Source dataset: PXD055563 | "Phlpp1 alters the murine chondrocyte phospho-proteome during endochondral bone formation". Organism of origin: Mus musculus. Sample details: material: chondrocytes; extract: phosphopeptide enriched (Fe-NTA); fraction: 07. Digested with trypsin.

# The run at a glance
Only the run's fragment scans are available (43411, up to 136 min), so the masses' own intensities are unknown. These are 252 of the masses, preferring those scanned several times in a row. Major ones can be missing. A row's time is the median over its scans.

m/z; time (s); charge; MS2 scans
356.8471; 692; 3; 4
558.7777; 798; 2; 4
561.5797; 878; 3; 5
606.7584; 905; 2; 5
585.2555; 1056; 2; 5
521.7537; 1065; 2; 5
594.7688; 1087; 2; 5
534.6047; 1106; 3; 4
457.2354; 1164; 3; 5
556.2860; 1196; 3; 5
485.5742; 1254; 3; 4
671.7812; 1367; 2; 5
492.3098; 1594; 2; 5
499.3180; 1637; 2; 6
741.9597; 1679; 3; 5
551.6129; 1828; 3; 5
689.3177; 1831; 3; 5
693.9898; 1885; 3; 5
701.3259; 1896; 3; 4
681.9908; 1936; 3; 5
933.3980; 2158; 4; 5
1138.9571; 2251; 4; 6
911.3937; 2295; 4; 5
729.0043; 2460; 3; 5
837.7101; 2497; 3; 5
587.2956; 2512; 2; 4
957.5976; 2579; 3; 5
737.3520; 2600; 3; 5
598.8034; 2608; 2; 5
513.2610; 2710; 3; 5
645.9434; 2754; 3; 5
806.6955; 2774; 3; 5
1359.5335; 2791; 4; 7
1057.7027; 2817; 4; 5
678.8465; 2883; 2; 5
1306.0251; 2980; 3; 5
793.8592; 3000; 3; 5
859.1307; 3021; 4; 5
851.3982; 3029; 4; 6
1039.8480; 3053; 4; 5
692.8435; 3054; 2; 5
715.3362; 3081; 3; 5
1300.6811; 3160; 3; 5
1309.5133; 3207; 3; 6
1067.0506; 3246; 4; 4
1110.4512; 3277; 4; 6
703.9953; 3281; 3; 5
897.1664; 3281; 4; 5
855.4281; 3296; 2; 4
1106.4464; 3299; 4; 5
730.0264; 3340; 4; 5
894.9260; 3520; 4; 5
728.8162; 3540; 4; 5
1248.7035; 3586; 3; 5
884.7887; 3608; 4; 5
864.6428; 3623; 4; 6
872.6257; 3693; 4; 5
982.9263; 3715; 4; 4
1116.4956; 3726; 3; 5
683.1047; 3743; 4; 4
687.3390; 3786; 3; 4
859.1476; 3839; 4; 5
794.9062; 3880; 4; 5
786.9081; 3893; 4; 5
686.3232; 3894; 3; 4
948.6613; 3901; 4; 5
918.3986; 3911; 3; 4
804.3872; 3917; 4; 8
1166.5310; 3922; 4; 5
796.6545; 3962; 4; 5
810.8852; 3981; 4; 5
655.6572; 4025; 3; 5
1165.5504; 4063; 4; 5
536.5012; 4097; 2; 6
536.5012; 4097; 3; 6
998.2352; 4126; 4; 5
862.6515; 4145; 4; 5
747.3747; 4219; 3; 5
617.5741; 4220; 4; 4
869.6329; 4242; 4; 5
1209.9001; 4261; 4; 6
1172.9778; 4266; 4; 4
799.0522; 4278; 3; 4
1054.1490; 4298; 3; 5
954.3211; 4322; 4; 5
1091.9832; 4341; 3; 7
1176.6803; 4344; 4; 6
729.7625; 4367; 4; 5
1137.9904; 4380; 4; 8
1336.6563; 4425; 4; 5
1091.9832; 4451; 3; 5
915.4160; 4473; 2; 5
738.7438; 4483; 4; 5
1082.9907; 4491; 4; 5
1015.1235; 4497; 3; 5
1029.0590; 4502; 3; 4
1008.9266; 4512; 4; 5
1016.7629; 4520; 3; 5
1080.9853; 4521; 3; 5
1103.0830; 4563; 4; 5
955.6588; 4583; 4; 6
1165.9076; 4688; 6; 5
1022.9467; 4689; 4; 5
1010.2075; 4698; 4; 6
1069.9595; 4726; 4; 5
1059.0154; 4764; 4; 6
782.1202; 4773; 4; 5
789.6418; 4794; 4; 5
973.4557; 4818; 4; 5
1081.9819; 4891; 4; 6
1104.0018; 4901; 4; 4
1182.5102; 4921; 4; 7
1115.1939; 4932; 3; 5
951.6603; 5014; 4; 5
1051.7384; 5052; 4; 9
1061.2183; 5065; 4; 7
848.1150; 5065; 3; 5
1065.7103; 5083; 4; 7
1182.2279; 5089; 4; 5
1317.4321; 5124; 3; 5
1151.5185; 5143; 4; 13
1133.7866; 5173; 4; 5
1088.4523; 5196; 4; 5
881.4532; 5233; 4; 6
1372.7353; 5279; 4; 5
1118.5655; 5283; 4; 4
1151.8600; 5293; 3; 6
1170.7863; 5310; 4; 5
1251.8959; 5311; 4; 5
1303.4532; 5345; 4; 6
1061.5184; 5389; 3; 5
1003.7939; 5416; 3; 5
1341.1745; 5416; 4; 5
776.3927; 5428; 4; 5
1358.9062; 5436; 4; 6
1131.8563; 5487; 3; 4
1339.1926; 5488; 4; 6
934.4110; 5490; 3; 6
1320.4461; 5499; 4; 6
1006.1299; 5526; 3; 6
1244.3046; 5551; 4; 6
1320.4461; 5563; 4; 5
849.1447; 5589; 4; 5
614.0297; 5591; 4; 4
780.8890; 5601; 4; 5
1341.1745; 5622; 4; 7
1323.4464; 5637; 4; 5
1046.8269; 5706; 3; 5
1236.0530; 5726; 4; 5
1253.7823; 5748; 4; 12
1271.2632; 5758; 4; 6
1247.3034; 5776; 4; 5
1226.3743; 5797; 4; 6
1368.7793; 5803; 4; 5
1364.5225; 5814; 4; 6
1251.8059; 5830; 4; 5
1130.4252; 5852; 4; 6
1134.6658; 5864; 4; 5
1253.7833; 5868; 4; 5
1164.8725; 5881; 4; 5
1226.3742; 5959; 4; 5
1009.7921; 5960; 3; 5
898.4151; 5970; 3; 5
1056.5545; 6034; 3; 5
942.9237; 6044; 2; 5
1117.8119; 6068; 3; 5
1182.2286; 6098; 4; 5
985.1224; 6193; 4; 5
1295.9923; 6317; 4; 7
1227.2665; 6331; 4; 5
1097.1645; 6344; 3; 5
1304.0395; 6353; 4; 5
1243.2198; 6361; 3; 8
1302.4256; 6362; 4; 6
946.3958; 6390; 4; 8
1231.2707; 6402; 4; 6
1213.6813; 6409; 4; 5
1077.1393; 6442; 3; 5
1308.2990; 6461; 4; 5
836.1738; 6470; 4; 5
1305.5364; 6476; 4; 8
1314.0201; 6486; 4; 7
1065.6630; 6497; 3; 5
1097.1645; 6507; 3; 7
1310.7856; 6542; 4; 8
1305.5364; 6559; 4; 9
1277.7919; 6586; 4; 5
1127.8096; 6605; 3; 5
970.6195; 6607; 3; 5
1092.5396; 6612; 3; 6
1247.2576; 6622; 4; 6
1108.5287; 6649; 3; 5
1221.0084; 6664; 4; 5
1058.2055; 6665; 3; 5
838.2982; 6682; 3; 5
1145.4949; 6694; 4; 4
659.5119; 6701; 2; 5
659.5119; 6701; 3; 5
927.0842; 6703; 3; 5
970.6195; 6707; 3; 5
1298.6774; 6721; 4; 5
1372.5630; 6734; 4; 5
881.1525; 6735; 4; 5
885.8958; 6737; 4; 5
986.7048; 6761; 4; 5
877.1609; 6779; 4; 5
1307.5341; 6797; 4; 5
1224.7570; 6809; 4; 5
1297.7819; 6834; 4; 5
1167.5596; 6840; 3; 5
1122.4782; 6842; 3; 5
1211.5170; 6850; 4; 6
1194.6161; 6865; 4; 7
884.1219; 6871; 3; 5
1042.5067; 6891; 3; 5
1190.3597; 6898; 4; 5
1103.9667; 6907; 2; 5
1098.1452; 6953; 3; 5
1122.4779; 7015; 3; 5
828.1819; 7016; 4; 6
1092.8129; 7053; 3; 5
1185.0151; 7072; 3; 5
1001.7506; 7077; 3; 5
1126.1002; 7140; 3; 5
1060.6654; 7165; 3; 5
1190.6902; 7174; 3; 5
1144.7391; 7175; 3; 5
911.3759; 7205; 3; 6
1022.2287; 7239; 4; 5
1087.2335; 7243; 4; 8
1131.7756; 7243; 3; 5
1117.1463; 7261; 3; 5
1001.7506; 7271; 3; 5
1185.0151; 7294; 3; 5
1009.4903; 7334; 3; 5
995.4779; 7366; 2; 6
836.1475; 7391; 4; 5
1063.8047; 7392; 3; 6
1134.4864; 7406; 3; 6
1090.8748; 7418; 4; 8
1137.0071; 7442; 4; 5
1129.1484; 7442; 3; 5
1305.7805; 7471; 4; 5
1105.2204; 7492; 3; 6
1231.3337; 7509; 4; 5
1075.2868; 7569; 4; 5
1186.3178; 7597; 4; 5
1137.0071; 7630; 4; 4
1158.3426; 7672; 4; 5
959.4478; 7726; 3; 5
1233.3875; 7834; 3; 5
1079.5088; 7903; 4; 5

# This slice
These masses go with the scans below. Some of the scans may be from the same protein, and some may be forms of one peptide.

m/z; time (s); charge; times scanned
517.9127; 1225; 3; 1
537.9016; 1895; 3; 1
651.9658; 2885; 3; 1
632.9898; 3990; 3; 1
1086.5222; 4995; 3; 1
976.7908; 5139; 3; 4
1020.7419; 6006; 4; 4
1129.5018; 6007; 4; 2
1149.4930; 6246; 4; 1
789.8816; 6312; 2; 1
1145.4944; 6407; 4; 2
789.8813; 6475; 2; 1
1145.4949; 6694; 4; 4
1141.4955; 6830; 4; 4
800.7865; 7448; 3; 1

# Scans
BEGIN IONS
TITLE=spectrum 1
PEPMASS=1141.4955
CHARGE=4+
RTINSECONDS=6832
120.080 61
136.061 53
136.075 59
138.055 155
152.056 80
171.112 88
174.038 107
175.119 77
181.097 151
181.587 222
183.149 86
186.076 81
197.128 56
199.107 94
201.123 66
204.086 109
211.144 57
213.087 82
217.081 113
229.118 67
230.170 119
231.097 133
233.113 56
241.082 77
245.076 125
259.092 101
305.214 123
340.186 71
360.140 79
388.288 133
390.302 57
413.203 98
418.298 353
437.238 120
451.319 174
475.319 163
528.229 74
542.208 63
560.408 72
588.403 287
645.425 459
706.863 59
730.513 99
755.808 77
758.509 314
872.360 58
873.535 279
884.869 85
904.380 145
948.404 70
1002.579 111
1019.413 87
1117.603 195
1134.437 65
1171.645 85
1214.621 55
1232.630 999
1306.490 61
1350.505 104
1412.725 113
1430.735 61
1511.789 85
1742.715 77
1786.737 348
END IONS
Match: [TMTpro]-LGLGIDEDDPTVDDTSAAVTEEMPPLEGDDDTS[Phospho]RMEEVD
ID confidence: 0.60
Lower-ranked matches: [TMTpro]-LGLGIDEDDPTVDDTSAAVTEEMPPLEGDDDT[Phospho]SRMEEVD (0.30)
Positional isomers that this scan does not fully resolve.
Protein: Heat shock protein HSP 90-alpha (Hsp90aa1, P07901)
Labelled peaks (first sequence): [(171.112, "int(GL)"), (181.097, "int(PT-H2O)"), (183.149, "int(PL-CO)"), (199.107, "int(PT)"), (201.123, "int(TV)"), (211.144, "int(PL)"), (213.087, "int(DP)"), (217.081, "int(DT)"), (229.118, "int(ID)"), (231.097, "int(TE)"), (233.113, "y2"), (241.082, "int(EE-H2O)"), (245.076, "int(DE)"), (259.092, "int(EE)"), (305.214, "tag ion"), (340.186, "int(PLE)"), (360.140, "int(TEE)"), (390.302, "a1"), (413.203, "int(DPTV)"), (418.298, "b1"), (437.238, "int(PPLE)"), (475.319, "b2"), (528.229, "int(PTVDD)"), (560.408, "a3"), (588.403, "b3"), (645.425, "b4"), (730.513, "a5"), (758.509, "b5"), (873.535, "b6"), (948.404, "y8-H3PO4"), (1002.579, "b7"), (1117.603, "b8"), (1214.621, "b9-H2O"), (1232.630, "b9"), (1350.505, "y12-H3PO4"), (1412.725, "b11-H2O"), (1430.735, "b11"), (1511.789, "b12-H2O"), (1786.737, "y16-H3PO4")]

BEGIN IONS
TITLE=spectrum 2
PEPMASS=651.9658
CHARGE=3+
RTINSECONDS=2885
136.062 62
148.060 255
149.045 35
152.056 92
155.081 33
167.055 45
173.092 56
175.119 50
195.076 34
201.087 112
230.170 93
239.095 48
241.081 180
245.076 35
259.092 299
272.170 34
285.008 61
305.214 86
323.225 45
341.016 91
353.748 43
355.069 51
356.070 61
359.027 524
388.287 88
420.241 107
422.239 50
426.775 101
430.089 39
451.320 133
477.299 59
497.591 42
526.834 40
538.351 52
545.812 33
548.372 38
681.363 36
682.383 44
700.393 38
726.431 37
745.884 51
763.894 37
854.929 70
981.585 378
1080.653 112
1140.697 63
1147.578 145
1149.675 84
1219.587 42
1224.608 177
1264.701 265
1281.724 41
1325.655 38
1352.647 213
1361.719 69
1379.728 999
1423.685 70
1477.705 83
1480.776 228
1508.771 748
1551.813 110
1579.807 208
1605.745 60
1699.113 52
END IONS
Match: [TMTpro]-DK[TMTpro]EVS[Phospho]DDEAEE
ID confidence: 0.99
Protein: Heat shock protein HSP 90-alpha (Hsp90aa1, P07901)
Labelled peaks: [(148.060, "y1"), (173.092, "int(EA-CO)"), (201.087, "int(EA)"), (245.076, "int(DE)"), (259.092, "y2-H2O"), (305.214, "tag ion"), (420.241, "b1"), (426.775, "b2 2+"), (854.929, "b10-H3PO4 2+"), (981.585, "b3"), (1080.653, "b4"), (1149.675, "b5-H3PO4"), (1264.701, "b6-H3PO4"), (1379.728, "b7-H3PO4"), (1477.705, "b7"), (1508.771, "b8-H3PO4"), (1579.807, "b9-H3PO4")]

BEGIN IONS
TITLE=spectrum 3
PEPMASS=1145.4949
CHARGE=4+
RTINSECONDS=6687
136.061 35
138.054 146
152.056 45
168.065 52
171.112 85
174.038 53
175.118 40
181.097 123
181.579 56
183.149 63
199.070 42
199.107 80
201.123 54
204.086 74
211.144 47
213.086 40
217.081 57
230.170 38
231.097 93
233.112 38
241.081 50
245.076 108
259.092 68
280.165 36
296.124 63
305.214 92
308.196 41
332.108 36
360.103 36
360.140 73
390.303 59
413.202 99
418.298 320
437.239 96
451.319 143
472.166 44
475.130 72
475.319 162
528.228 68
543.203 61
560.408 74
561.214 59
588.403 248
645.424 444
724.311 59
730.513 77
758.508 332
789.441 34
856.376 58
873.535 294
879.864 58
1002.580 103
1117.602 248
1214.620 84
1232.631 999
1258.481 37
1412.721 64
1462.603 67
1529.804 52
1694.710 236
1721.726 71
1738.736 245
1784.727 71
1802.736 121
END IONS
Match: [TMTpro]-LGLGIDEDDPTVDDTSAAVTEEMPPLEGDDDTS[Phospho]RM[Oxidation]EEVD
ID confidence: 0.55
Lower-ranked matches: [TMTpro]-LGLGIDEDDPTVDDTSAAVTEEMPPLEGDDDT[Phospho]SRM[Oxidation]EEVD (0.30)
Positional isomers that this scan does not fully resolve.
Protein: Heat shock protein HSP 90-alpha (Hsp90aa1, P07901)
Labelled peaks (first sequence): [(171.112, "int(GL)"), (181.097, "int(PT-H2O)"), (183.149, "int(PL-CO)"), (199.070, "int(DT-H2O)"), (199.107, "int(PT)"), (201.123, "int(TV)"), (211.144, "int(PL)"), (213.086, "int(DP)"), (217.081, "int(DT)"), (231.097, "int(TE)"), (233.112, "y2"), (241.081, "int(EE-H2O)"), (245.076, "int(DE)"), (259.092, "int(EE)"), (305.214, "tag ion"), (308.196, "int(PPL)"), (332.108, "int(DDT)"), (360.103, "int(DED)"), (360.140, "int(TEE)"), (390.303, "a1"), (413.202, "int(DPTV)"), (418.298, "b1"), (437.239, "int(PPLE)"), (472.166, "y7-H2O 2+"), (475.130, "int(DEDD)"), (475.319, "b2"), (528.228, "int(PTVDD)"), (560.408, "a3"), (588.403, "b3"), (645.424, "b4"), (730.513, "a5"), (758.508, "b5"), (873.535, "b6"), (1002.580, "b7"), (1117.602, "b8"), (1214.620, "b9-H2O"), (1232.631, "b9"), (1412.721, "b11-H2O"), (1529.804, "b12"), (1802.736, "y16-H3PO4")]

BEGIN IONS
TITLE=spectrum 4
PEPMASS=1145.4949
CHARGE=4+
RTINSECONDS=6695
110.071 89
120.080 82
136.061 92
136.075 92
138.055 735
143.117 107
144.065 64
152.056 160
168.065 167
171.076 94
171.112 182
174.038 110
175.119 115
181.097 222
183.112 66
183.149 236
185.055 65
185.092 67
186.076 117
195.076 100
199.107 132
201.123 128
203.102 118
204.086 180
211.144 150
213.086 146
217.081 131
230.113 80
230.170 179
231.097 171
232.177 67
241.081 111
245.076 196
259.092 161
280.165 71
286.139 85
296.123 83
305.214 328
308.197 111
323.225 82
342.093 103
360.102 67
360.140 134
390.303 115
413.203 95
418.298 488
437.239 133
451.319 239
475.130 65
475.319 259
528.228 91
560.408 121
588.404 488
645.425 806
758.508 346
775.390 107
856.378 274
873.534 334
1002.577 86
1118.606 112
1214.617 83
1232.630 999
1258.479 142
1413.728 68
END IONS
Match: [TMTpro]-LGLGIDEDDPTVDDTSAAVTEEM[Oxidation]PPLEGDDDTS[Phospho]RMEEVD
ID confidence: 0.35
Lower-ranked matches: [TMTpro]-LGLGIDEDDPTVDDTSAAVTEEM[Oxidation]PPLEGDDDT[Phospho]SRMEEVD (0.15)
Positional isomers that this scan does not fully resolve.
Protein: Heat shock protein HSP 90-alpha (Hsp90aa1, P07901), if the peptide is right
Labelled peaks (first sequence): [(230.113, "int(SAA)"), (286.139, "int(GID)"), (305.214, "tag ion"), (308.197, "int(PPL)"), (342.093, "int(DED-H2O)"), (360.102, "int(DED)"), (360.140, "int(TEE)"), (390.303, "a1"), (413.203, "int(DPTV)"), (418.298, "b1"), (437.239, "int(PPLE)"), (475.130, "int(DEDD)"), (475.319, "b2"), (528.228, "int(PTVDD)"), (560.408, "a3"), (588.404, "b3"), (645.425, "b4"), (758.508, "b5"), (873.534, "b6"), (1002.577, "b7"), (1214.617, "b9-H2O"), (1232.630, "b9")]

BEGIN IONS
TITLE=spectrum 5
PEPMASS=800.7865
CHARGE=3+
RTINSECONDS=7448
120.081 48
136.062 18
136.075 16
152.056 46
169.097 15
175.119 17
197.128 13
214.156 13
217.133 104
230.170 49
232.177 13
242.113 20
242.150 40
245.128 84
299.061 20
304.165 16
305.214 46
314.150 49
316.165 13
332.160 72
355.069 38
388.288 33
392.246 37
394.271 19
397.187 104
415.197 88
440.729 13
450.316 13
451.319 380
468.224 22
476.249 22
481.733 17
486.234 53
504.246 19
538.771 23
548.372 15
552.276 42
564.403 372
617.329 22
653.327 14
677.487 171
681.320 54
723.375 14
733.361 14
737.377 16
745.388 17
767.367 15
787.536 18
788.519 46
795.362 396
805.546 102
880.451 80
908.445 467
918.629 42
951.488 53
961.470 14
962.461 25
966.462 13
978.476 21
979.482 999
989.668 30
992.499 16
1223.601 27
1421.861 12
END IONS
Match: [TMTpro]-SC[Carbamidomethyl]ENLAPFSTALQLLK[TMTpro]
ID confidence: 0.99
Protein: Aminoacyl tRNA synthase complex-interacting multifunctional protein 2 (Aimp2, Q8R010)
Labelled peaks: [(120.081, "Imm-F"), (169.097, "int(AP)"), (214.156, "int(LQ-CO)"), (217.133, "int(PF-CO)"), (242.150, "int(LQ)"), (245.128, "int(PF)"), (305.214, "tag ion"), (314.150, "int(PFS-H2O)"), (316.165, "int(APF)"), (332.160, "int(PFS)"), (392.246, "b1"), (451.319, "y1"), (504.246, "int(PFSTA)"), (552.276, "b2"), (564.403, "y2"), (617.329, "int(PFSTAL)"), (653.327, "a3"), (677.487, "y3"), (681.320, "b3"), (767.367, "a4"), (787.536, "y4-H2O"), (788.519, "y4-NH3"), (795.362, "b4"), (805.546, "y4"), (880.451, "a5"), (908.445, "b5"), (918.629, "y5"), (951.488, "a6"), (961.470, "b6-H2O"), (962.461, "b6-NH3"), (979.482, "b6"), (989.668, "y6"), (1223.601, "b8"), (1421.861, "y10")]

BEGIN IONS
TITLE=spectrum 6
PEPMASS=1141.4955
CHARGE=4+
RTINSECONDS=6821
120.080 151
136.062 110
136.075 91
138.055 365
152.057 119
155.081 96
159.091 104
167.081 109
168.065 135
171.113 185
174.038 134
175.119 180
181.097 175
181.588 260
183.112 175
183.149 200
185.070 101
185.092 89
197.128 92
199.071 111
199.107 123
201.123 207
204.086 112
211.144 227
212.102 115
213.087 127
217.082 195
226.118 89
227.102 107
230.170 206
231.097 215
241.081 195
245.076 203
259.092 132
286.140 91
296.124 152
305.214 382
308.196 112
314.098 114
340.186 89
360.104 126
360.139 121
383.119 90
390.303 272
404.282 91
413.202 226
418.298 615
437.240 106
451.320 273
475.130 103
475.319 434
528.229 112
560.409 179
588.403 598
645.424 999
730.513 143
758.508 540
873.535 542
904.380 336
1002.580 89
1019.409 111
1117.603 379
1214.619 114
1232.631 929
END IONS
Match: [TMTpro]-LGLGIDEDDPTVDDTSAAVTEEMPPLEGDDDTS[Phospho]RMEEVD
ID confidence: 0.35
Lower-ranked matches: [TMTpro]-LGLGIDEDDPTVDDTSAAVTEEMPPLEGDDDT[Phospho]SRMEEVD (0.20)
Positional isomers that this scan does not fully resolve.
Protein: Heat shock protein HSP 90-alpha (Hsp90aa1, P07901), if the peptide is right
Labelled peaks (first sequence): [(171.113, "int(GL)"), (181.097, "int(PT-H2O)"), (183.112, "int(TV-H2O)"), (183.149, "int(PL-CO)"), (185.092, "int(DP-CO)"), (199.071, "int(DT-H2O)"), (199.107, "int(PT)"), (201.123, "int(TV)"), (211.144, "int(PL)"), (213.087, "int(DP)"), (217.082, "int(DT)"), (231.097, "int(TE)"), (241.081, "int(EE-H2O)"), (245.076, "int(DE)"), (259.092, "int(EE)"), (286.140, "int(GID)"), (305.214, "tag ion"), (308.196, "int(PPL)"), (340.186, "int(PLE)"), (360.104, "int(DED)"), (360.139, "int(TEE)"), (390.303, "a1"), (413.202, "int(DPTV)"), (418.298, "b1"), (437.240, "int(PPLE)"), (475.130, "int(DEDD)"), (475.319, "b2"), (528.229, "int(PTVDD)"), (560.409, "a3"), (588.403, "b3"), (645.424, "b4"), (730.513, "a5"), (758.508, "b5"), (873.535, "b6"), (1002.580, "b7"), (1117.603, "b8"), (1214.619, "b9-H2O"), (1232.631, "b9")]

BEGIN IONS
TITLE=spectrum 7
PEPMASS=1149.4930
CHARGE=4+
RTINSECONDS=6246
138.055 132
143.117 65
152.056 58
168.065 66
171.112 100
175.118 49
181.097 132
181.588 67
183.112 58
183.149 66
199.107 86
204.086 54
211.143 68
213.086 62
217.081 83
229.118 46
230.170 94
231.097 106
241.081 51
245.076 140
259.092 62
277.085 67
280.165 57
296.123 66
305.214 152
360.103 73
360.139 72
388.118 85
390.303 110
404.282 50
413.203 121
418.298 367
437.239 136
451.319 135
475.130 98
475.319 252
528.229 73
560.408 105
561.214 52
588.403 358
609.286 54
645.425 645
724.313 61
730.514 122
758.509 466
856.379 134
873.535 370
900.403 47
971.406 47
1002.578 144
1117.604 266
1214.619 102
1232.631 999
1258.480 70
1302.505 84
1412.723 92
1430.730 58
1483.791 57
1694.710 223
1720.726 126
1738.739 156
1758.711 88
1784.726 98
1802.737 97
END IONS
Match: [TMTpro]-LGLGIDEDDPTVDDTSAAVTEEM[Oxidation]PPLEGDDDTS[Phospho]RM[Oxidation]EEVD
ID confidence: 0.55
Lower-ranked matches: [TMTpro]-LGLGIDEDDPTVDDTSAAVTEEM[Oxidation]PPLEGDDDT[Phospho]SRM[Oxidation]EEVD (0.30)
Positional isomers that this scan does not fully resolve.
Protein: Heat shock protein HSP 90-alpha (Hsp90aa1, P07901)
Labelled peaks (first sequence): [(143.117, "int(GL-CO)"), (171.112, "int(GL)"), (181.097, "int(PT-H2O)"), (183.149, "int(PL-CO)"), (199.107, "int(PT)"), (211.143, "int(PL)"), (213.086, "int(DP)"), (217.081, "int(DT)"), (229.118, "int(ID)"), (231.097, "int(TE)"), (241.081, "int(EE-H2O)"), (245.076, "int(DE)"), (259.092, "int(EE)"), (277.085, "int(EM[Oxidation])"), (305.214, "tag ion"), (360.103, "int(DED)"), (360.139, "int(TEE)"), (390.303, "a1"), (413.203, "int(DPTV)"), (418.298, "b1"), (437.239, "int(PPLE)"), (475.130, "int(DEDD)"), (475.319, "b2"), (528.229, "int(PTVDD)"), (560.408, "a3"), (588.403, "b3"), (609.286, "int(PPLEGD)"), (645.425, "b4"), (730.514, "a5"), (758.509, "b5"), (873.535, "b6"), (1002.578, "b7"), (1117.604, "b8"), (1214.619, "b9-H2O"), (1232.631, "b9"), (1412.723, "b11-H2O"), (1430.730, "b11"), (1802.737, "y16-H3PO4")]

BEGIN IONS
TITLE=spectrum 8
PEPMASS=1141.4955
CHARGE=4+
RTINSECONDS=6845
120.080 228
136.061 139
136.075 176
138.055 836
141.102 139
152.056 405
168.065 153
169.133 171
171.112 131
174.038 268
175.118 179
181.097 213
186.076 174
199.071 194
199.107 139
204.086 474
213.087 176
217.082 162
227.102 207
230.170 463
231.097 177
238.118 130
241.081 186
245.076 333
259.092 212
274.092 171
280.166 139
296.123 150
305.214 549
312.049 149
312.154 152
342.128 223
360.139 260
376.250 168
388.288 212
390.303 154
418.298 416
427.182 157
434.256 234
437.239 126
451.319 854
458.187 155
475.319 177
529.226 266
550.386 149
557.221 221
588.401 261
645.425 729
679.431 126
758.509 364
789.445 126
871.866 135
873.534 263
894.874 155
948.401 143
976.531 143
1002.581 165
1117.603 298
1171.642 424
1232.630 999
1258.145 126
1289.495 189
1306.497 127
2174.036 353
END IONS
Match: [TMTpro]-LGLGIDEDDPTVDDTSAAVTEEMPPLEGDDDTS[Phospho]RMEEVD
ID confidence: 0.55
Lower-ranked matches: [TMTpro]-LGLGIDEDDPTVDDTSAAVTEEMPPLEGDDDT[Phospho]SRMEEVD (0.30)
Positional isomers that this scan does not fully resolve.
Protein: Heat shock protein HSP 90-alpha (Hsp90aa1, P07901)
Labelled peaks (first sequence): [(305.214, "tag ion"), (342.128, "int(TEE-H2O)"), (360.139, "int(TEE)"), (390.303, "a1"), (418.298, "b1"), (437.239, "int(PPLE)"), (475.319, "b2"), (588.401, "b3"), (645.425, "b4"), (758.509, "b5"), (873.534, "b6"), (948.401, "y8-H3PO4"), (1002.581, "b7"), (1117.603, "b8"), (1232.630, "b9")]

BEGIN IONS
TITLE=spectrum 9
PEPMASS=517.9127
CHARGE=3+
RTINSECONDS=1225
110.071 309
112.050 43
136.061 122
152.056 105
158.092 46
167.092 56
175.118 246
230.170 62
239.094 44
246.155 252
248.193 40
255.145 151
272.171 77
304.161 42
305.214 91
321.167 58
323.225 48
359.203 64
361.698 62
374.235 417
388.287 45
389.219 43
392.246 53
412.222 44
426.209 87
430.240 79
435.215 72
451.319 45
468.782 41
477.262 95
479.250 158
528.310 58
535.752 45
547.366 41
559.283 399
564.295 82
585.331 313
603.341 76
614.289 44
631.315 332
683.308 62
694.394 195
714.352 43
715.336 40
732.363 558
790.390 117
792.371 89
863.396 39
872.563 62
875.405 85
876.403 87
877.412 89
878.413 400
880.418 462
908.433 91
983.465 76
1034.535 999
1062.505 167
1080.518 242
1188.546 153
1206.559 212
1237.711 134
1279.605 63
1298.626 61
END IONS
Match: [TMTpro]-S[Phospho]PGGHTNSASPR
ID confidence: 0.99
Protein: Tensin-2 (Tns2, Q8CGB6)
Labelled peaks: [(110.071, "Imm-H"), (158.092, "y1-NH3"), (175.118, "y1"), (255.145, "y2-NH3"), (272.171, "y2"), (305.214, "tag ion"), (359.203, "y3"), (361.698, "b5-H3PO4 2+"), (426.209, "y8-H2O 2+"), (430.240, "y4"), (435.215, "y8 2+"), (528.310, "b3-H3PO4"), (585.331, "b4-H3PO4"), (614.289, "y6-NH3"), (631.315, "y6"), (683.308, "b4"), (714.352, "y7-H2O"), (715.336, "y7-NH3"), (732.363, "y7"), (908.433, "y9-H2O"), (983.465, "y10"), (1062.505, "y11-H2O"), (1080.518, "y11")]

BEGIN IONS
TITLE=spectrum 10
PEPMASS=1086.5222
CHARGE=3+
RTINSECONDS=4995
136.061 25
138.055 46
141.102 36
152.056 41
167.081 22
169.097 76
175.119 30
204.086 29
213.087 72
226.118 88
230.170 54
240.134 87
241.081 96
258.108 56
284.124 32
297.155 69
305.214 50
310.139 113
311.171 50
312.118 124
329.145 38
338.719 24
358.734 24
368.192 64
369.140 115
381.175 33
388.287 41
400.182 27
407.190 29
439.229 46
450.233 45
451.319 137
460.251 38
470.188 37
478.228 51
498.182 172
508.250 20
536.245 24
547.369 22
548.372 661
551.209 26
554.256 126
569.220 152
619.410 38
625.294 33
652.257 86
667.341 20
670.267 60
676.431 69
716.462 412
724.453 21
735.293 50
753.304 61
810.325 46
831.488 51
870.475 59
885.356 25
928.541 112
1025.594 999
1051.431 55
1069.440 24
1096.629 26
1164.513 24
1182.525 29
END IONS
Match: [Acetyl]-S[Phospho]EAGEATTGGTTLPQAAADAPAAAPPDPAPK[TMTpro]
ID confidence: 0.99
Protein: Y-box-binding protein 3 (Ybx3, Q9JKB3)
Labelled peaks: [(141.102, "int(AP-CO)"), (169.097, "int(AP)"), (213.087, "int(PD)"), (226.118, "int(PQ)"), (240.134, "int(APA)"), (241.081, "b2-H3PO4"), (258.108, "int(EAG)"), (284.124, "int(DAP)"), (297.155, "int(PQA)"), (305.214, "tag ion"), (310.139, "int(PPD)"), (311.171, "int(APAA)"), (312.118, "b3-H3PO4"), (329.145, "int(AGEA)"), (358.734, "y4 2+"), (368.192, "int(PQAA)"), (369.140, "b4-H3PO4"), (381.175, "int(APPD)"), (407.190, "int(PPDP)"), (439.229, "int(PQAAA)"), (451.319, "y1"), (478.228, "int(PPDPA)"), (498.182, "b5-H3PO4"), (548.372, "y2"), (554.256, "int(PQAAAD)"), (569.220, "b6-H3PO4"), (619.410, "y3"), (670.267, "b7-H3PO4"), (716.462, "y4"), (831.488, "y5"), (885.356, "b10-H3PO4"), (928.541, "y6"), (1025.594, "y7"), (1096.629, "y8")]

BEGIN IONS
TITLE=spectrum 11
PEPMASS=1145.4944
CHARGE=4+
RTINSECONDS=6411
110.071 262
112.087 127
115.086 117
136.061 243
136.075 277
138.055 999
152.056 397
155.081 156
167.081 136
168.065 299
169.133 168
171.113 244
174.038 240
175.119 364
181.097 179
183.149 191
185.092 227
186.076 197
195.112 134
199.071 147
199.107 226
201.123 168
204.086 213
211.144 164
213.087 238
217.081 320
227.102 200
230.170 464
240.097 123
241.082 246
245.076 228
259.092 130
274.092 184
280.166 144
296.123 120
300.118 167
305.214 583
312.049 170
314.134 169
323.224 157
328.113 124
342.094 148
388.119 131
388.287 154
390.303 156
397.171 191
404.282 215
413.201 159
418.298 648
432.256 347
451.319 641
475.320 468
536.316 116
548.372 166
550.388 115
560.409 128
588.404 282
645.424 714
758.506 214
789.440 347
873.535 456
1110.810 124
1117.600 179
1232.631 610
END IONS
Match: [TMTpro]-LGLGIDEDDPTVDDTSAAVTEEM[Oxidation]PPLEGDDDTS[Phospho]RMEEVD
ID confidence: 0.30
Lower-ranked matches: [TMTpro]-LGLGIDEDDPTVDDTSAAVTEEM[Oxidation]PPLEGDDDT[Phospho]SRMEEVD (0.15)
Positional isomers that this scan does not fully resolve.
Protein: Heat shock protein HSP 90-alpha (Hsp90aa1, P07901), if the peptide is right
Labelled peaks (first sequence): [(112.087, "Imm-R-NH3"), (296.123, "int(DPT-H2O)"), (305.214, "tag ion"), (314.134, "int(DPT)"), (328.113, "int(DDP)"), (390.303, "a1"), (413.201, "int(DPTV)"), (418.298, "b1"), (475.320, "b2"), (560.409, "a3"), (588.404, "b3"), (645.424, "b4"), (758.506, "b5"), (873.535, "b6"), (1117.600, "b8"), (1232.631, "b9")]

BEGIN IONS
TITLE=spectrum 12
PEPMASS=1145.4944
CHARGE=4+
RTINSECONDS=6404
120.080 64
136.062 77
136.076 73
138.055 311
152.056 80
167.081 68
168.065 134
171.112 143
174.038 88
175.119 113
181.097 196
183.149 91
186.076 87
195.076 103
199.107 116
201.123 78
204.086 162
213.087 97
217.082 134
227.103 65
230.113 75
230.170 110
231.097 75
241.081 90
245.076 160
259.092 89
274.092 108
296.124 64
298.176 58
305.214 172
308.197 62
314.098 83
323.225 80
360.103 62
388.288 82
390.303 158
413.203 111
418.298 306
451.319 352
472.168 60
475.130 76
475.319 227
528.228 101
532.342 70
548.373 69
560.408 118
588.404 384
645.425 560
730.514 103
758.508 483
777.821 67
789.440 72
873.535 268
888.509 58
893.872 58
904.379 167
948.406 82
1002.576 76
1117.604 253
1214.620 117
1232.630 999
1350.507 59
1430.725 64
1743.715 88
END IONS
Match: [TMTpro]-LGLGIDEDDPTVDDTSAAVTEEM[Oxidation]PPLEGDDDTS[Phospho]RMEEVD
ID confidence: 0.60
Lower-ranked matches: [TMTpro]-LGLGIDEDDPTVDDTSAAVTEEM[Oxidation]PPLEGDDDT[Phospho]SRMEEVD (0.30)
Positional isomers that this scan does not fully resolve.
Protein: Heat shock protein HSP 90-alpha (Hsp90aa1, P07901)
Labelled peaks (first sequence): [(171.112, "int(GL)"), (181.097, "int(PT-H2O)"), (199.107, "int(PT)"), (201.123, "int(TV)"), (213.087, "int(DP)"), (217.082, "int(DT)"), (230.113, "int(SAA)"), (231.097, "int(TE)"), (241.081, "int(EE-H2O)"), (245.076, "int(DE)"), (259.092, "int(EE)"), (298.176, "int(PTV)"), (305.214, "tag ion"), (308.197, "int(PPL)"), (360.103, "int(DED)"), (390.303, "a1"), (413.203, "int(DPTV)"), (418.298, "b1"), (475.130, "int(DEDD)"), (475.319, "b2"), (528.228, "int(PTVDD)"), (560.408, "a3"), (588.404, "b3"), (645.425, "b4"), (730.514, "a5"), (758.508, "b5"), (873.535, "b6"), (893.872, "y16-H3PO4 2+"), (948.406, "y8-H3PO4"), (1002.576, "b7"), (1117.604, "b8"), (1214.620, "b9-H2O"), (1232.630, "b9"), (1350.507, "y12-H3PO4"), (1430.725, "b11")]

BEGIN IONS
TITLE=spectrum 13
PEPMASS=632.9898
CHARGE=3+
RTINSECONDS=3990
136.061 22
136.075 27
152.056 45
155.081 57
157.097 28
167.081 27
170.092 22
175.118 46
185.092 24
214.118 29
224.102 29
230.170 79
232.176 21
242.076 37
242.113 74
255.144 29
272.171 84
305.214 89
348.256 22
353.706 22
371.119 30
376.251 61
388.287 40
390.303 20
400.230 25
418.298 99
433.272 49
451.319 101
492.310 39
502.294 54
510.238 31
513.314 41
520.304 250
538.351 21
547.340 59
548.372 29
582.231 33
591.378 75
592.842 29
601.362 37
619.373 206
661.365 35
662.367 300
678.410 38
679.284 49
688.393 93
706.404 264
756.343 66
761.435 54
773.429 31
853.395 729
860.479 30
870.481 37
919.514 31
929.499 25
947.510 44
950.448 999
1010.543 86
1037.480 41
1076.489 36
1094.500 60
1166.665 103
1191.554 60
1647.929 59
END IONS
Match: [TMTpro]-AGSVSPGSPPY[Phospho]LQPR
ID confidence: 0.99
Protein: Tensin-2 (Tns2, Q8CGB6)
Labelled peaks: [(136.075, "Imm-Y"), (155.081, "int(PG)"), (157.097, "int(SP-CO)"), (167.081, "int(SP-H2O)"), (175.118, "y1"), (185.092, "int(SP)"), (224.102, "int(SPG-H2O)"), (242.113, "int(SPG)"), (255.144, "y2-NH3"), (272.171, "y2"), (305.214, "tag ion"), (348.256, "a1"), (376.251, "b1"), (400.230, "y3"), (433.272, "b2"), (492.310, "a3"), (502.294, "b3-H2O"), (510.238, "y8-H2O 2+"), (513.314, "y4"), (520.304, "b3"), (582.231, "int(PY[Phospho]LQ)"), (591.378, "a4"), (601.362, "b4-H2O"), (619.373, "b4"), (678.410, "a5"), (679.284, "int(PPY[Phospho]LQ)"), (688.393, "b5-H2O"), (706.404, "b5"), (756.343, "y5"), (853.395, "y6"), (860.479, "b7"), (919.514, "a8"), (929.499, "b8-H2O"), (947.510, "b8"), (950.448, "y7"), (1037.480, "y8"), (1076.489, "y9-H2O"), (1094.500, "y9"), (1191.554, "y10")]

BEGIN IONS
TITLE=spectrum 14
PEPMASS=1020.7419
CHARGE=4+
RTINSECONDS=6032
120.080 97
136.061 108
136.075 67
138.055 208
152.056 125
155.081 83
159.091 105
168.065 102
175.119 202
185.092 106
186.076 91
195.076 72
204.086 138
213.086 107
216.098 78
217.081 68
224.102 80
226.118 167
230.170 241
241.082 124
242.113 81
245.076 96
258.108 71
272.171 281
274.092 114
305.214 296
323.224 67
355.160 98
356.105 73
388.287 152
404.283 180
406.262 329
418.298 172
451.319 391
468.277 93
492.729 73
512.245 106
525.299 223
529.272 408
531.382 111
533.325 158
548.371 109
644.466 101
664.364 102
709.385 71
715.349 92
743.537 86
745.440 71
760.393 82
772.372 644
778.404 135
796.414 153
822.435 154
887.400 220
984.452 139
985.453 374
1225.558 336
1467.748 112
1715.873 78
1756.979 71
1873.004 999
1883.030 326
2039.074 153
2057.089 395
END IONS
Match: [TMTpro]-TPELLTSSRPEQLDPS[Phospho]PFSQTSAPGSPN[Deamidated]GWPQER with an M+1 precursor
ID confidence: 0.90
Protein: Tensin-2 (Tns2, Q8CGB6)
Labelled peaks: [(120.080, "Imm-F"), (159.091, "Imm-W"), (175.119, "y1"), (224.102, "int(PGS-H2O)"), (226.118, "int(APG)"), (242.113, "int(PGS)"), (305.214, "tag ion"), (355.160, "int(PEQ)"), (406.262, "b1"), (492.729, "y8 2+"), (512.245, "y4-NH3"), (529.272, "y4"), (715.349, "y5"), (745.440, "b4"), (772.372, "y6"), (887.400, "y7"), (984.452, "y8"), (985.453, "y8 M+1"), (1225.558, "y11"), (1756.979, "b13")]

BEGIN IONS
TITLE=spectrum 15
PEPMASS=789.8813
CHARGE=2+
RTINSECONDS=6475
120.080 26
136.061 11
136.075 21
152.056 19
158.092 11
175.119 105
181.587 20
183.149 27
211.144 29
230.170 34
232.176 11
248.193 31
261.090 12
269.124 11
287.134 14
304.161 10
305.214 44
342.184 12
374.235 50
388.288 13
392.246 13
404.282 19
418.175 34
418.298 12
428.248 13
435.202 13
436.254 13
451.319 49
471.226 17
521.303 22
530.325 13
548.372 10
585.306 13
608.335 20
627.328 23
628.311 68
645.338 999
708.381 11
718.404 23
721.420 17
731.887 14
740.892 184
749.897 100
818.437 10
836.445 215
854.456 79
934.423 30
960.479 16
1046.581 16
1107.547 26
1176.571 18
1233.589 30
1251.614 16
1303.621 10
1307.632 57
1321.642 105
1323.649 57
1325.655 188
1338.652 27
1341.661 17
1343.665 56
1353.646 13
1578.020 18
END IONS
Match: [TMTpro]-S[Phospho]FSLDPLMER
ID confidence: 0.98
Protein: Tensin-2 (Tns2, Q8CGB6)
Labelled peaks: [(120.080, "Imm-F"), (158.092, "y1-NH3"), (175.119, "y1"), (183.149, "int(PL-CO)"), (211.144, "int(PL)"), (261.090, "int(ME)"), (287.134, "y2-NH3"), (304.161, "y2"), (305.214, "tag ion"), (342.184, "int(PLM)"), (418.175, "y3-NH3"), (435.202, "y3"), (471.226, "int(PLME)"), (521.303, "b2-H3PO4"), (608.335, "b3-H3PO4"), (627.328, "y5-H2O"), (628.311, "y5-NH3"), (645.338, "y5"), (721.420, "b4-H3PO4"), (740.892, "precursor-H3PO4 2+"), (836.445, "b5-H3PO4"), (934.423, "b5"), (960.479, "y8"), (1046.581, "b7-H3PO4"), (1107.547, "y9")]

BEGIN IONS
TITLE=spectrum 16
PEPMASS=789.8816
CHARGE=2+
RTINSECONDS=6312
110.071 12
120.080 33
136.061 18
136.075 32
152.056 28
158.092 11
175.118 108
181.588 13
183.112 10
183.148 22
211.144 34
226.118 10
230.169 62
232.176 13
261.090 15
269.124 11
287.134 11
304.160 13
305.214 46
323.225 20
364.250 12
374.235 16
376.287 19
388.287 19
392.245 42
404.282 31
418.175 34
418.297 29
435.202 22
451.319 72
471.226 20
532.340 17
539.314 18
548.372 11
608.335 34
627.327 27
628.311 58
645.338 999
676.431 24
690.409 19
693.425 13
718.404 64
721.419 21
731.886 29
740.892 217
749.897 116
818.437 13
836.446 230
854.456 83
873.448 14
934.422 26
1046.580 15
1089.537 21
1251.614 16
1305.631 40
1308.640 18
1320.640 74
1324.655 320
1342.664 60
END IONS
The same precursor as scan 15, but 3 min earlier. A modification may sit on another residue here, which would move the fragments between the two sites. The peaks in common include that scan's b5, y1, y2, y3 and y5.
Match: [TMTpro]-SFS[Phospho]LDPLMER
ID confidence: 0.99
Protein: Tensin-2 (Tns2, Q8CGB6)
Labelled peaks: [(120.080, "Imm-F"), (158.092, "y1-NH3"), (175.118, "y1"), (183.148, "int(PL-CO)"), (211.144, "int(PL)"), (261.090, "int(ME)"), (287.134, "y2-NH3"), (304.160, "y2"), (305.214, "tag ion"), (364.250, "a1"), (392.245, "b1"), (418.175, "y3-NH3"), (435.202, "y3"), (471.226, "int(PLME)"), (539.314, "b2"), (608.335, "b3-H3PO4"), (627.327, "y5-H2O"), (628.311, "y5-NH3"), (645.338, "y5"), (721.419, "b4-H3PO4"), (740.892, "precursor-H3PO4 2+"), (836.446, "b5-H3PO4"), (873.448, "y7"), (934.422, "b5"), (1046.580, "b7-H3PO4"), (1089.537, "y9-H3PO4")]

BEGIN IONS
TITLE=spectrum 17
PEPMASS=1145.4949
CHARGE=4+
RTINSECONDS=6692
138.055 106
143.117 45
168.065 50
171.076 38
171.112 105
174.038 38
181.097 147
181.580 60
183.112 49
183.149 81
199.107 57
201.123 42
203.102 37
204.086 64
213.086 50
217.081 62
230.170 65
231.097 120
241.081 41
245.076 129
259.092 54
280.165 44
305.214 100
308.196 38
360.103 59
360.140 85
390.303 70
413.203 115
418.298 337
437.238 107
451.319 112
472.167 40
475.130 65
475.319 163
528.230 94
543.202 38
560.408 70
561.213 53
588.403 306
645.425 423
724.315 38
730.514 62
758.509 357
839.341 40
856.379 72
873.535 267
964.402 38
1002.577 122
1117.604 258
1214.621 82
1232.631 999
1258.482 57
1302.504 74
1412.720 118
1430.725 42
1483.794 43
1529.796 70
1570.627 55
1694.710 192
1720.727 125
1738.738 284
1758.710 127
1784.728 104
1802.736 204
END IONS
Match: [TMTpro]-LGLGIDEDDPTVDDTSAAVTEEM[Oxidation]PPLEGDDDTS[Phospho]RMEEVD
ID confidence: 0.40
Lower-ranked matches: [TMTpro]-LGLGIDEDDPTVDDTSAAVTEEM[Oxidation]PPLEGDDDT[Phospho]SRMEEVD (0.20); [TMTpro]-LGLGIDEDDPTVDDT[Phospho]SAAVTEEMPPLEGDDDTSRM[Oxidation]EEVD (0.20)
Positional isomers that this scan does not fully resolve.
Protein: Heat shock protein HSP 90-alpha (Hsp90aa1, P07901), if the peptide is right
Labelled peaks (first sequence): [(143.117, "int(GL-CO)"), (171.112, "int(GL)"), (181.097, "int(PT-H2O)"), (183.112, "int(TV-H2O)"), (199.107, "int(PT)"), (201.123, "int(TV)"), (203.102, "int(TE-CO)"), (213.086, "int(DP)"), (217.081, "int(DT)"), (231.097, "int(TE)"), (241.081, "int(EE-H2O)"), (245.076, "int(DE)"), (259.092, "int(EE)"), (305.214, "tag ion"), (308.196, "int(PPL)"), (360.103, "int(DED)"), (360.140, "int(TEE)"), (390.303, "a1"), (413.203, "int(DPTV)"), (418.298, "b1"), (437.238, "int(PPLE)"), (475.130, "int(DEDD)"), (475.319, "b2"), (528.230, "int(PTVDD)"), (560.408, "a3"), (588.403, "b3"), (645.425, "b4"), (730.514, "a5"), (758.509, "b5"), (873.535, "b6"), (1002.577, "b7"), (1117.604, "b8"), (1214.621, "b9-H2O"), (1232.631, "b9"), (1412.720, "b11-H2O"), (1430.725, "b11"), (1529.796, "b12")]

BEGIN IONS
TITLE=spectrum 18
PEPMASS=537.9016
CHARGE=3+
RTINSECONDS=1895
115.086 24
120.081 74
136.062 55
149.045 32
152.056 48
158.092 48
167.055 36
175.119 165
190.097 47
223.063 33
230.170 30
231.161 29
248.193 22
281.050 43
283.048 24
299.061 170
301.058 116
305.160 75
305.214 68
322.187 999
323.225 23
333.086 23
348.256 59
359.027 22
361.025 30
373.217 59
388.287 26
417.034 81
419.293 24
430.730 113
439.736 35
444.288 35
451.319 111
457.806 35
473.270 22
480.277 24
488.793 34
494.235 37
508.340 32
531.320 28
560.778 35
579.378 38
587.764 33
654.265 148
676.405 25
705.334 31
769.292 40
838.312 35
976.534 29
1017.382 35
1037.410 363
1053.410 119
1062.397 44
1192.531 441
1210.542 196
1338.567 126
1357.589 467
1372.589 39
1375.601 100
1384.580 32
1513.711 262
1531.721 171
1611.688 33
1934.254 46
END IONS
Match: [TMTpro]-RSQS[Phospho]DC[Carbamidomethyl]GDFR
ID confidence: 0.99
Protein: CapZ-interacting protein (Rcsd1, Q3UZA1)
Labelled peaks: [(120.081, "Imm-F"), (158.092, "y1-NH3"), (175.119, "y1"), (231.161, "b1 2+"), (305.160, "y2-NH3"), (305.214, "tag ion"), (322.187, "y2"), (333.086, "int(DC[Carbamidomethyl]G)"), (373.217, "b4-H3PO4 2+"), (430.730, "b5-H3PO4 2+"), (494.235, "y4"), (531.320, "b2-NH3"), (654.265, "y5"), (676.405, "b3"), (769.292, "y6"), (838.312, "y7-H3PO4"), (1053.410, "y9-H3PO4"), (1192.531, "b8-H3PO4"), (1611.688, "precursor")]

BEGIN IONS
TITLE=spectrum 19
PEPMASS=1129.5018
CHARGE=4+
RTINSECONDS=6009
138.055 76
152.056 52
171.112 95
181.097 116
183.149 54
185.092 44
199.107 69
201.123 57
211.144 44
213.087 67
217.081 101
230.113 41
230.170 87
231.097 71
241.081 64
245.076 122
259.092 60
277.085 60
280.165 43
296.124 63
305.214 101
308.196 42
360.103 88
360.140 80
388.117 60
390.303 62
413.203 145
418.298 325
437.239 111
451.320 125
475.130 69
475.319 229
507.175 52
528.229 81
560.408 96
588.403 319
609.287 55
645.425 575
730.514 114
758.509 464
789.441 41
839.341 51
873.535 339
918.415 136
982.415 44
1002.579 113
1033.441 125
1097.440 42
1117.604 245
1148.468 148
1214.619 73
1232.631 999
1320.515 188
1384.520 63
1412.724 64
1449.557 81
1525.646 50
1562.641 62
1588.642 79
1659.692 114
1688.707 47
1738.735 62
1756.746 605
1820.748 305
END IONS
Match: [TMTpro]-LGLGIDEDDPTVDDTSAAVTEEM[Oxidation]PPLEGDDDTSRM[Oxidation]EEVD
ID confidence: 0.90
Protein: Heat shock protein HSP 90-alpha (Hsp90aa1, P07901)
Labelled peaks: [(171.112, "int(GL)"), (181.097, "int(PT-H2O)"), (183.149, "int(PL-CO)"), (185.092, "int(DP-CO)"), (199.107, "int(PT)"), (201.123, "int(TV)"), (211.144, "int(PL)"), (213.087, "int(DP)"), (217.081, "int(DT)"), (230.113, "int(SAA)"), (231.097, "int(TE)"), (241.081, "int(EE-H2O)"), (245.076, "int(DE)"), (259.092, "int(EE)"), (277.085, "int(EM[Oxidation])"), (305.214, "tag ion"), (308.196, "int(PPL)"), (360.103, "int(DED)"), (360.140, "int(TEE)"), (390.303, "a1"), (413.203, "int(DPTV)"), (418.298, "b1"), (437.239, "int(PPLE)"), (475.130, "int(DEDD)"), (475.319, "b2"), (507.175, "int(TEEM[Oxidation])"), (528.229, "int(PTVDD)"), (560.408, "a3"), (588.403, "b3"), (609.287, "int(PPLEGD)"), (645.425, "b4"), (730.514, "a5"), (758.509, "b5"), (873.535, "b6"), (918.415, "y8-CH4SO"), (982.415, "y8"), (1002.579, "b7"), (1033.441, "y9-CH4SO"), (1097.440, "y9"), (1117.604, "b8"), (1148.468, "y10-CH4SO"), (1214.619, "b9-H2O"), (1232.631, "b9"), (1320.515, "y12-CH4SO"), (1384.520, "y12"), (1412.724, "b11-H2O"), (1449.557, "y13-CH4SO"), (1562.641, "y14-CH4SO"), (1659.692, "y15-CH4SO"), (1756.746, "y16-CH4SO"), (1820.748, "y16")]

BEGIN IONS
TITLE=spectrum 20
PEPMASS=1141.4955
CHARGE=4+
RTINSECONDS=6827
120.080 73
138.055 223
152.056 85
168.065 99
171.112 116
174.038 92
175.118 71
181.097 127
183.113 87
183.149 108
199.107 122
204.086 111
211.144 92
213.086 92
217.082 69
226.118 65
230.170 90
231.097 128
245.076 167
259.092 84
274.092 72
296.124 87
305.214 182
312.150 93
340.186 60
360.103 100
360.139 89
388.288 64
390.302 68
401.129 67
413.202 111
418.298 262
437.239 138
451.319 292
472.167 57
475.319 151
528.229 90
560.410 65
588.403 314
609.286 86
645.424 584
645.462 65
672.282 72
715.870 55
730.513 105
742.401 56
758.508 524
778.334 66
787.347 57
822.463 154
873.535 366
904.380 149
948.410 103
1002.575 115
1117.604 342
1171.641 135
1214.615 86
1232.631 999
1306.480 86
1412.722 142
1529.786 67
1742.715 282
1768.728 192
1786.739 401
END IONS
Relative to scan 19, the neutral mass is about 47.97 Da heavier. Shared peaks include scan 19's b2, b3, b4, b5, b6, b7, b8 and b9.
Match: [TMTpro]-LGLGIDEDDPTVDDTSAAVTEEMPPLEGDDDTS[Phospho]RMEEVD
ID confidence: 0.65
Lower-ranked matches: [TMTpro]-LGLGIDEDDPTVDDTSAAVTEEMPPLEGDDDT[Phospho]SRMEEVD (0.25)
Positional isomers that this scan does not fully resolve.
Protein: Heat shock protein HSP 90-alpha (Hsp90aa1, P07901)
Labelled peaks (first sequence): [(171.112, "int(GL)"), (181.097, "int(PT-H2O)"), (183.149, "int(PL-CO)"), (199.107, "int(PT)"), (211.144, "int(PL)"), (213.086, "int(DP)"), (217.082, "int(DT)"), (231.097, "int(TE)"), (245.076, "int(DE)"), (259.092, "int(EE)"), (305.214, "tag ion"), (340.186, "int(PLE)"), (360.103, "int(DED)"), (360.139, "int(TEE)"), (390.302, "a1"), (413.202, "int(DPTV)"), (418.298, "b1"), (437.239, "int(PPLE)"), (475.319, "b2"), (528.229, "int(PTVDD)"), (560.410, "a3"), (588.403, "b3"), (609.286, "int(PPLEGD)"), (645.424, "b4"), (730.513, "a5"), (758.508, "b5"), (778.334, "y6"), (873.535, "b6"), (948.410, "y8-H3PO4"), (1002.575, "b7"), (1117.604, "b8"), (1214.615, "b9-H2O"), (1232.631, "b9"), (1412.722, "b11-H2O"), (1529.786, "b12"), (1786.739, "y16-H3PO4")]

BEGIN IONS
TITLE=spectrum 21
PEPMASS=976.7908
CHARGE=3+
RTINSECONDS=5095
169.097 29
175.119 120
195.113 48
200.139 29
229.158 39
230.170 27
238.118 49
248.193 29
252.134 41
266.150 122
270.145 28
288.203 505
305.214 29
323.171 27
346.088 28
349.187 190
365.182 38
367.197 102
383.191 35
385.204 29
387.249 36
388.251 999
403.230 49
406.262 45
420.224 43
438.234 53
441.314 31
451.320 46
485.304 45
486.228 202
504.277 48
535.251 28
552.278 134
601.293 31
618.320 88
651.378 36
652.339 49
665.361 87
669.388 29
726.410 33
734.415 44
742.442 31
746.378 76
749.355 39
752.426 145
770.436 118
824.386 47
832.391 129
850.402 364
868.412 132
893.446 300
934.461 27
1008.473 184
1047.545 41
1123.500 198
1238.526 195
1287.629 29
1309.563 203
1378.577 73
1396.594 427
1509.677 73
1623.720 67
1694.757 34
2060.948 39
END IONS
Match: [TMTpro]-T[Phospho]PPSTPPATANLSADDDFQNTDLR
ID confidence: 0.98
Protein: Deoxynucleoside triphosphate triphosphohydrolase SAMHD1 (Samhd1, Q60710)
Labelled peaks: [(169.097, "int(PA)"), (175.119, "y1"), (195.113, "int(PP)"), (252.134, "int(PAT-H2O)"), (266.150, "int(PPA)"), (270.145, "int(PAT)"), (288.203, "y2"), (305.214, "tag ion"), (346.088, "int(DDD)"), (365.182, "y6-NH3 2+"), (367.197, "int(TPPA)"), (383.191, "int(PPST)"), (403.230, "y3"), (438.234, "int(PPATA)"), (485.304, "b2-H3PO4"), (486.228, "b1"), (504.277, "y4"), (552.278, "int(PPATAN)"), (601.293, "y5-NH3"), (618.320, "y5"), (652.339, "a3"), (669.388, "b4-H3PO4"), (746.378, "y6"), (749.355, "b4-H2O"), (770.436, "b5-H3PO4"), (850.402, "b5-H2O"), (868.412, "b5"), (893.446, "y7"), (1008.473, "y8"), (1123.500, "y9"), (1238.526, "y10"), (1287.629, "b10-H2O"), (1309.563, "y11"), (1378.577, "y12-H2O"), (1396.594, "y12"), (1509.677, "y13"), (1623.720, "y14"), (1694.757, "y15"), (2060.948, "y19")]

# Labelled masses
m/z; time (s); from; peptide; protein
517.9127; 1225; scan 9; [TMTpro]-S[Phospho]PGGHTNSASPR; Tns2
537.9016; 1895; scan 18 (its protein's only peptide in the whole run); [TMTpro]-RSQS[Phospho]DC[Carbamidomethyl]GDFR; Rcsd1 (rests on one peptide)
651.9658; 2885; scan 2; [TMTpro]-DK[TMTpro]EVS[Phospho]DDEAEE; Hsp90aa1
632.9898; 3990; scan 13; [TMTpro]-AGSVSPGSPPY[Phospho]LQPR; Tns2
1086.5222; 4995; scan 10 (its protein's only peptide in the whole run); [Acetyl]-S[Phospho]EAGEATTGGTTLPQAAADAPAAAPPDPAPK[TMTpro]; Ybx3 (rests on one peptide)
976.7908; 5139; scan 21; [TMTpro]-T[Phospho]PPSTPPATANLSADDDFQNTDLR; Samhd1
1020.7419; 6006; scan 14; [TMTpro]-TPELLTSSRPEQLDPS[Phospho]PFSQTSAPGSPN[Deamidated]GWPQER with an M+1 precursor; Tns2
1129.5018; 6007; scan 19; [TMTpro]-LGLGIDEDDPTVDDTSAAVTEEM[Oxidation]PPLEGDDDTSRM[Oxidation]EEVD; Hsp90aa1
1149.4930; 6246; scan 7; [TMTpro]-LGLGIDEDDPTVDDTSAAVTEEM[Oxidation]PPLEGDDDTS[Phospho]RM[Oxidation]EEVD (site uncertain); Hsp90aa1
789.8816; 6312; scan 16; [TMTpro]-SFS[Phospho]LDPLMER; Tns2
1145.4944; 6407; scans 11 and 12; [TMTpro]-LGLGIDEDDPTVDDTSAAVTEEM[Oxidation]PPLEGDDDTS[Phospho]RMEEVD (site uncertain); Hsp90aa1
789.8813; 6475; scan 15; [TMTpro]-S[Phospho]FSLDPLMER; Tns2
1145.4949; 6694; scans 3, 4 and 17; [TMTpro]-LGLGIDEDDPTVDDTSAAVTEEMPPLEGDDDTS[Phospho]RM[Oxidation]EEVD (site uncertain); Hsp90aa1
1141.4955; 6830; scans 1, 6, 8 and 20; [TMTpro]-LGLGIDEDDPTVDDTSAAVTEEMPPLEGDDDTS[Phospho]RMEEVD (site uncertain); Hsp90aa1
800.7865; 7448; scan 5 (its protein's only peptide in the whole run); [TMTpro]-SC[Carbamidomethyl]ENLAPFSTALQLLK[TMTpro]; Aimp2 (rests on one peptide)

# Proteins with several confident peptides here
- Scans 1, 2, 3, 7, 8, 12, 19 and 20: 2 peptides of Heat shock protein HSP 90-alpha (Hsp90aa1, P07901). These scans cover residues 227-237 and 695-733 of its 733 residues. Scans 4, 6, 11 and 17 may belong here too.
- Scans 9, 13, 14, 15 and 16: 4 peptides of Tensin-2 (Tns2, Q8CGB6). These scans cover residues 118-127, 828-842 and 957-1002 of its 1400 residues.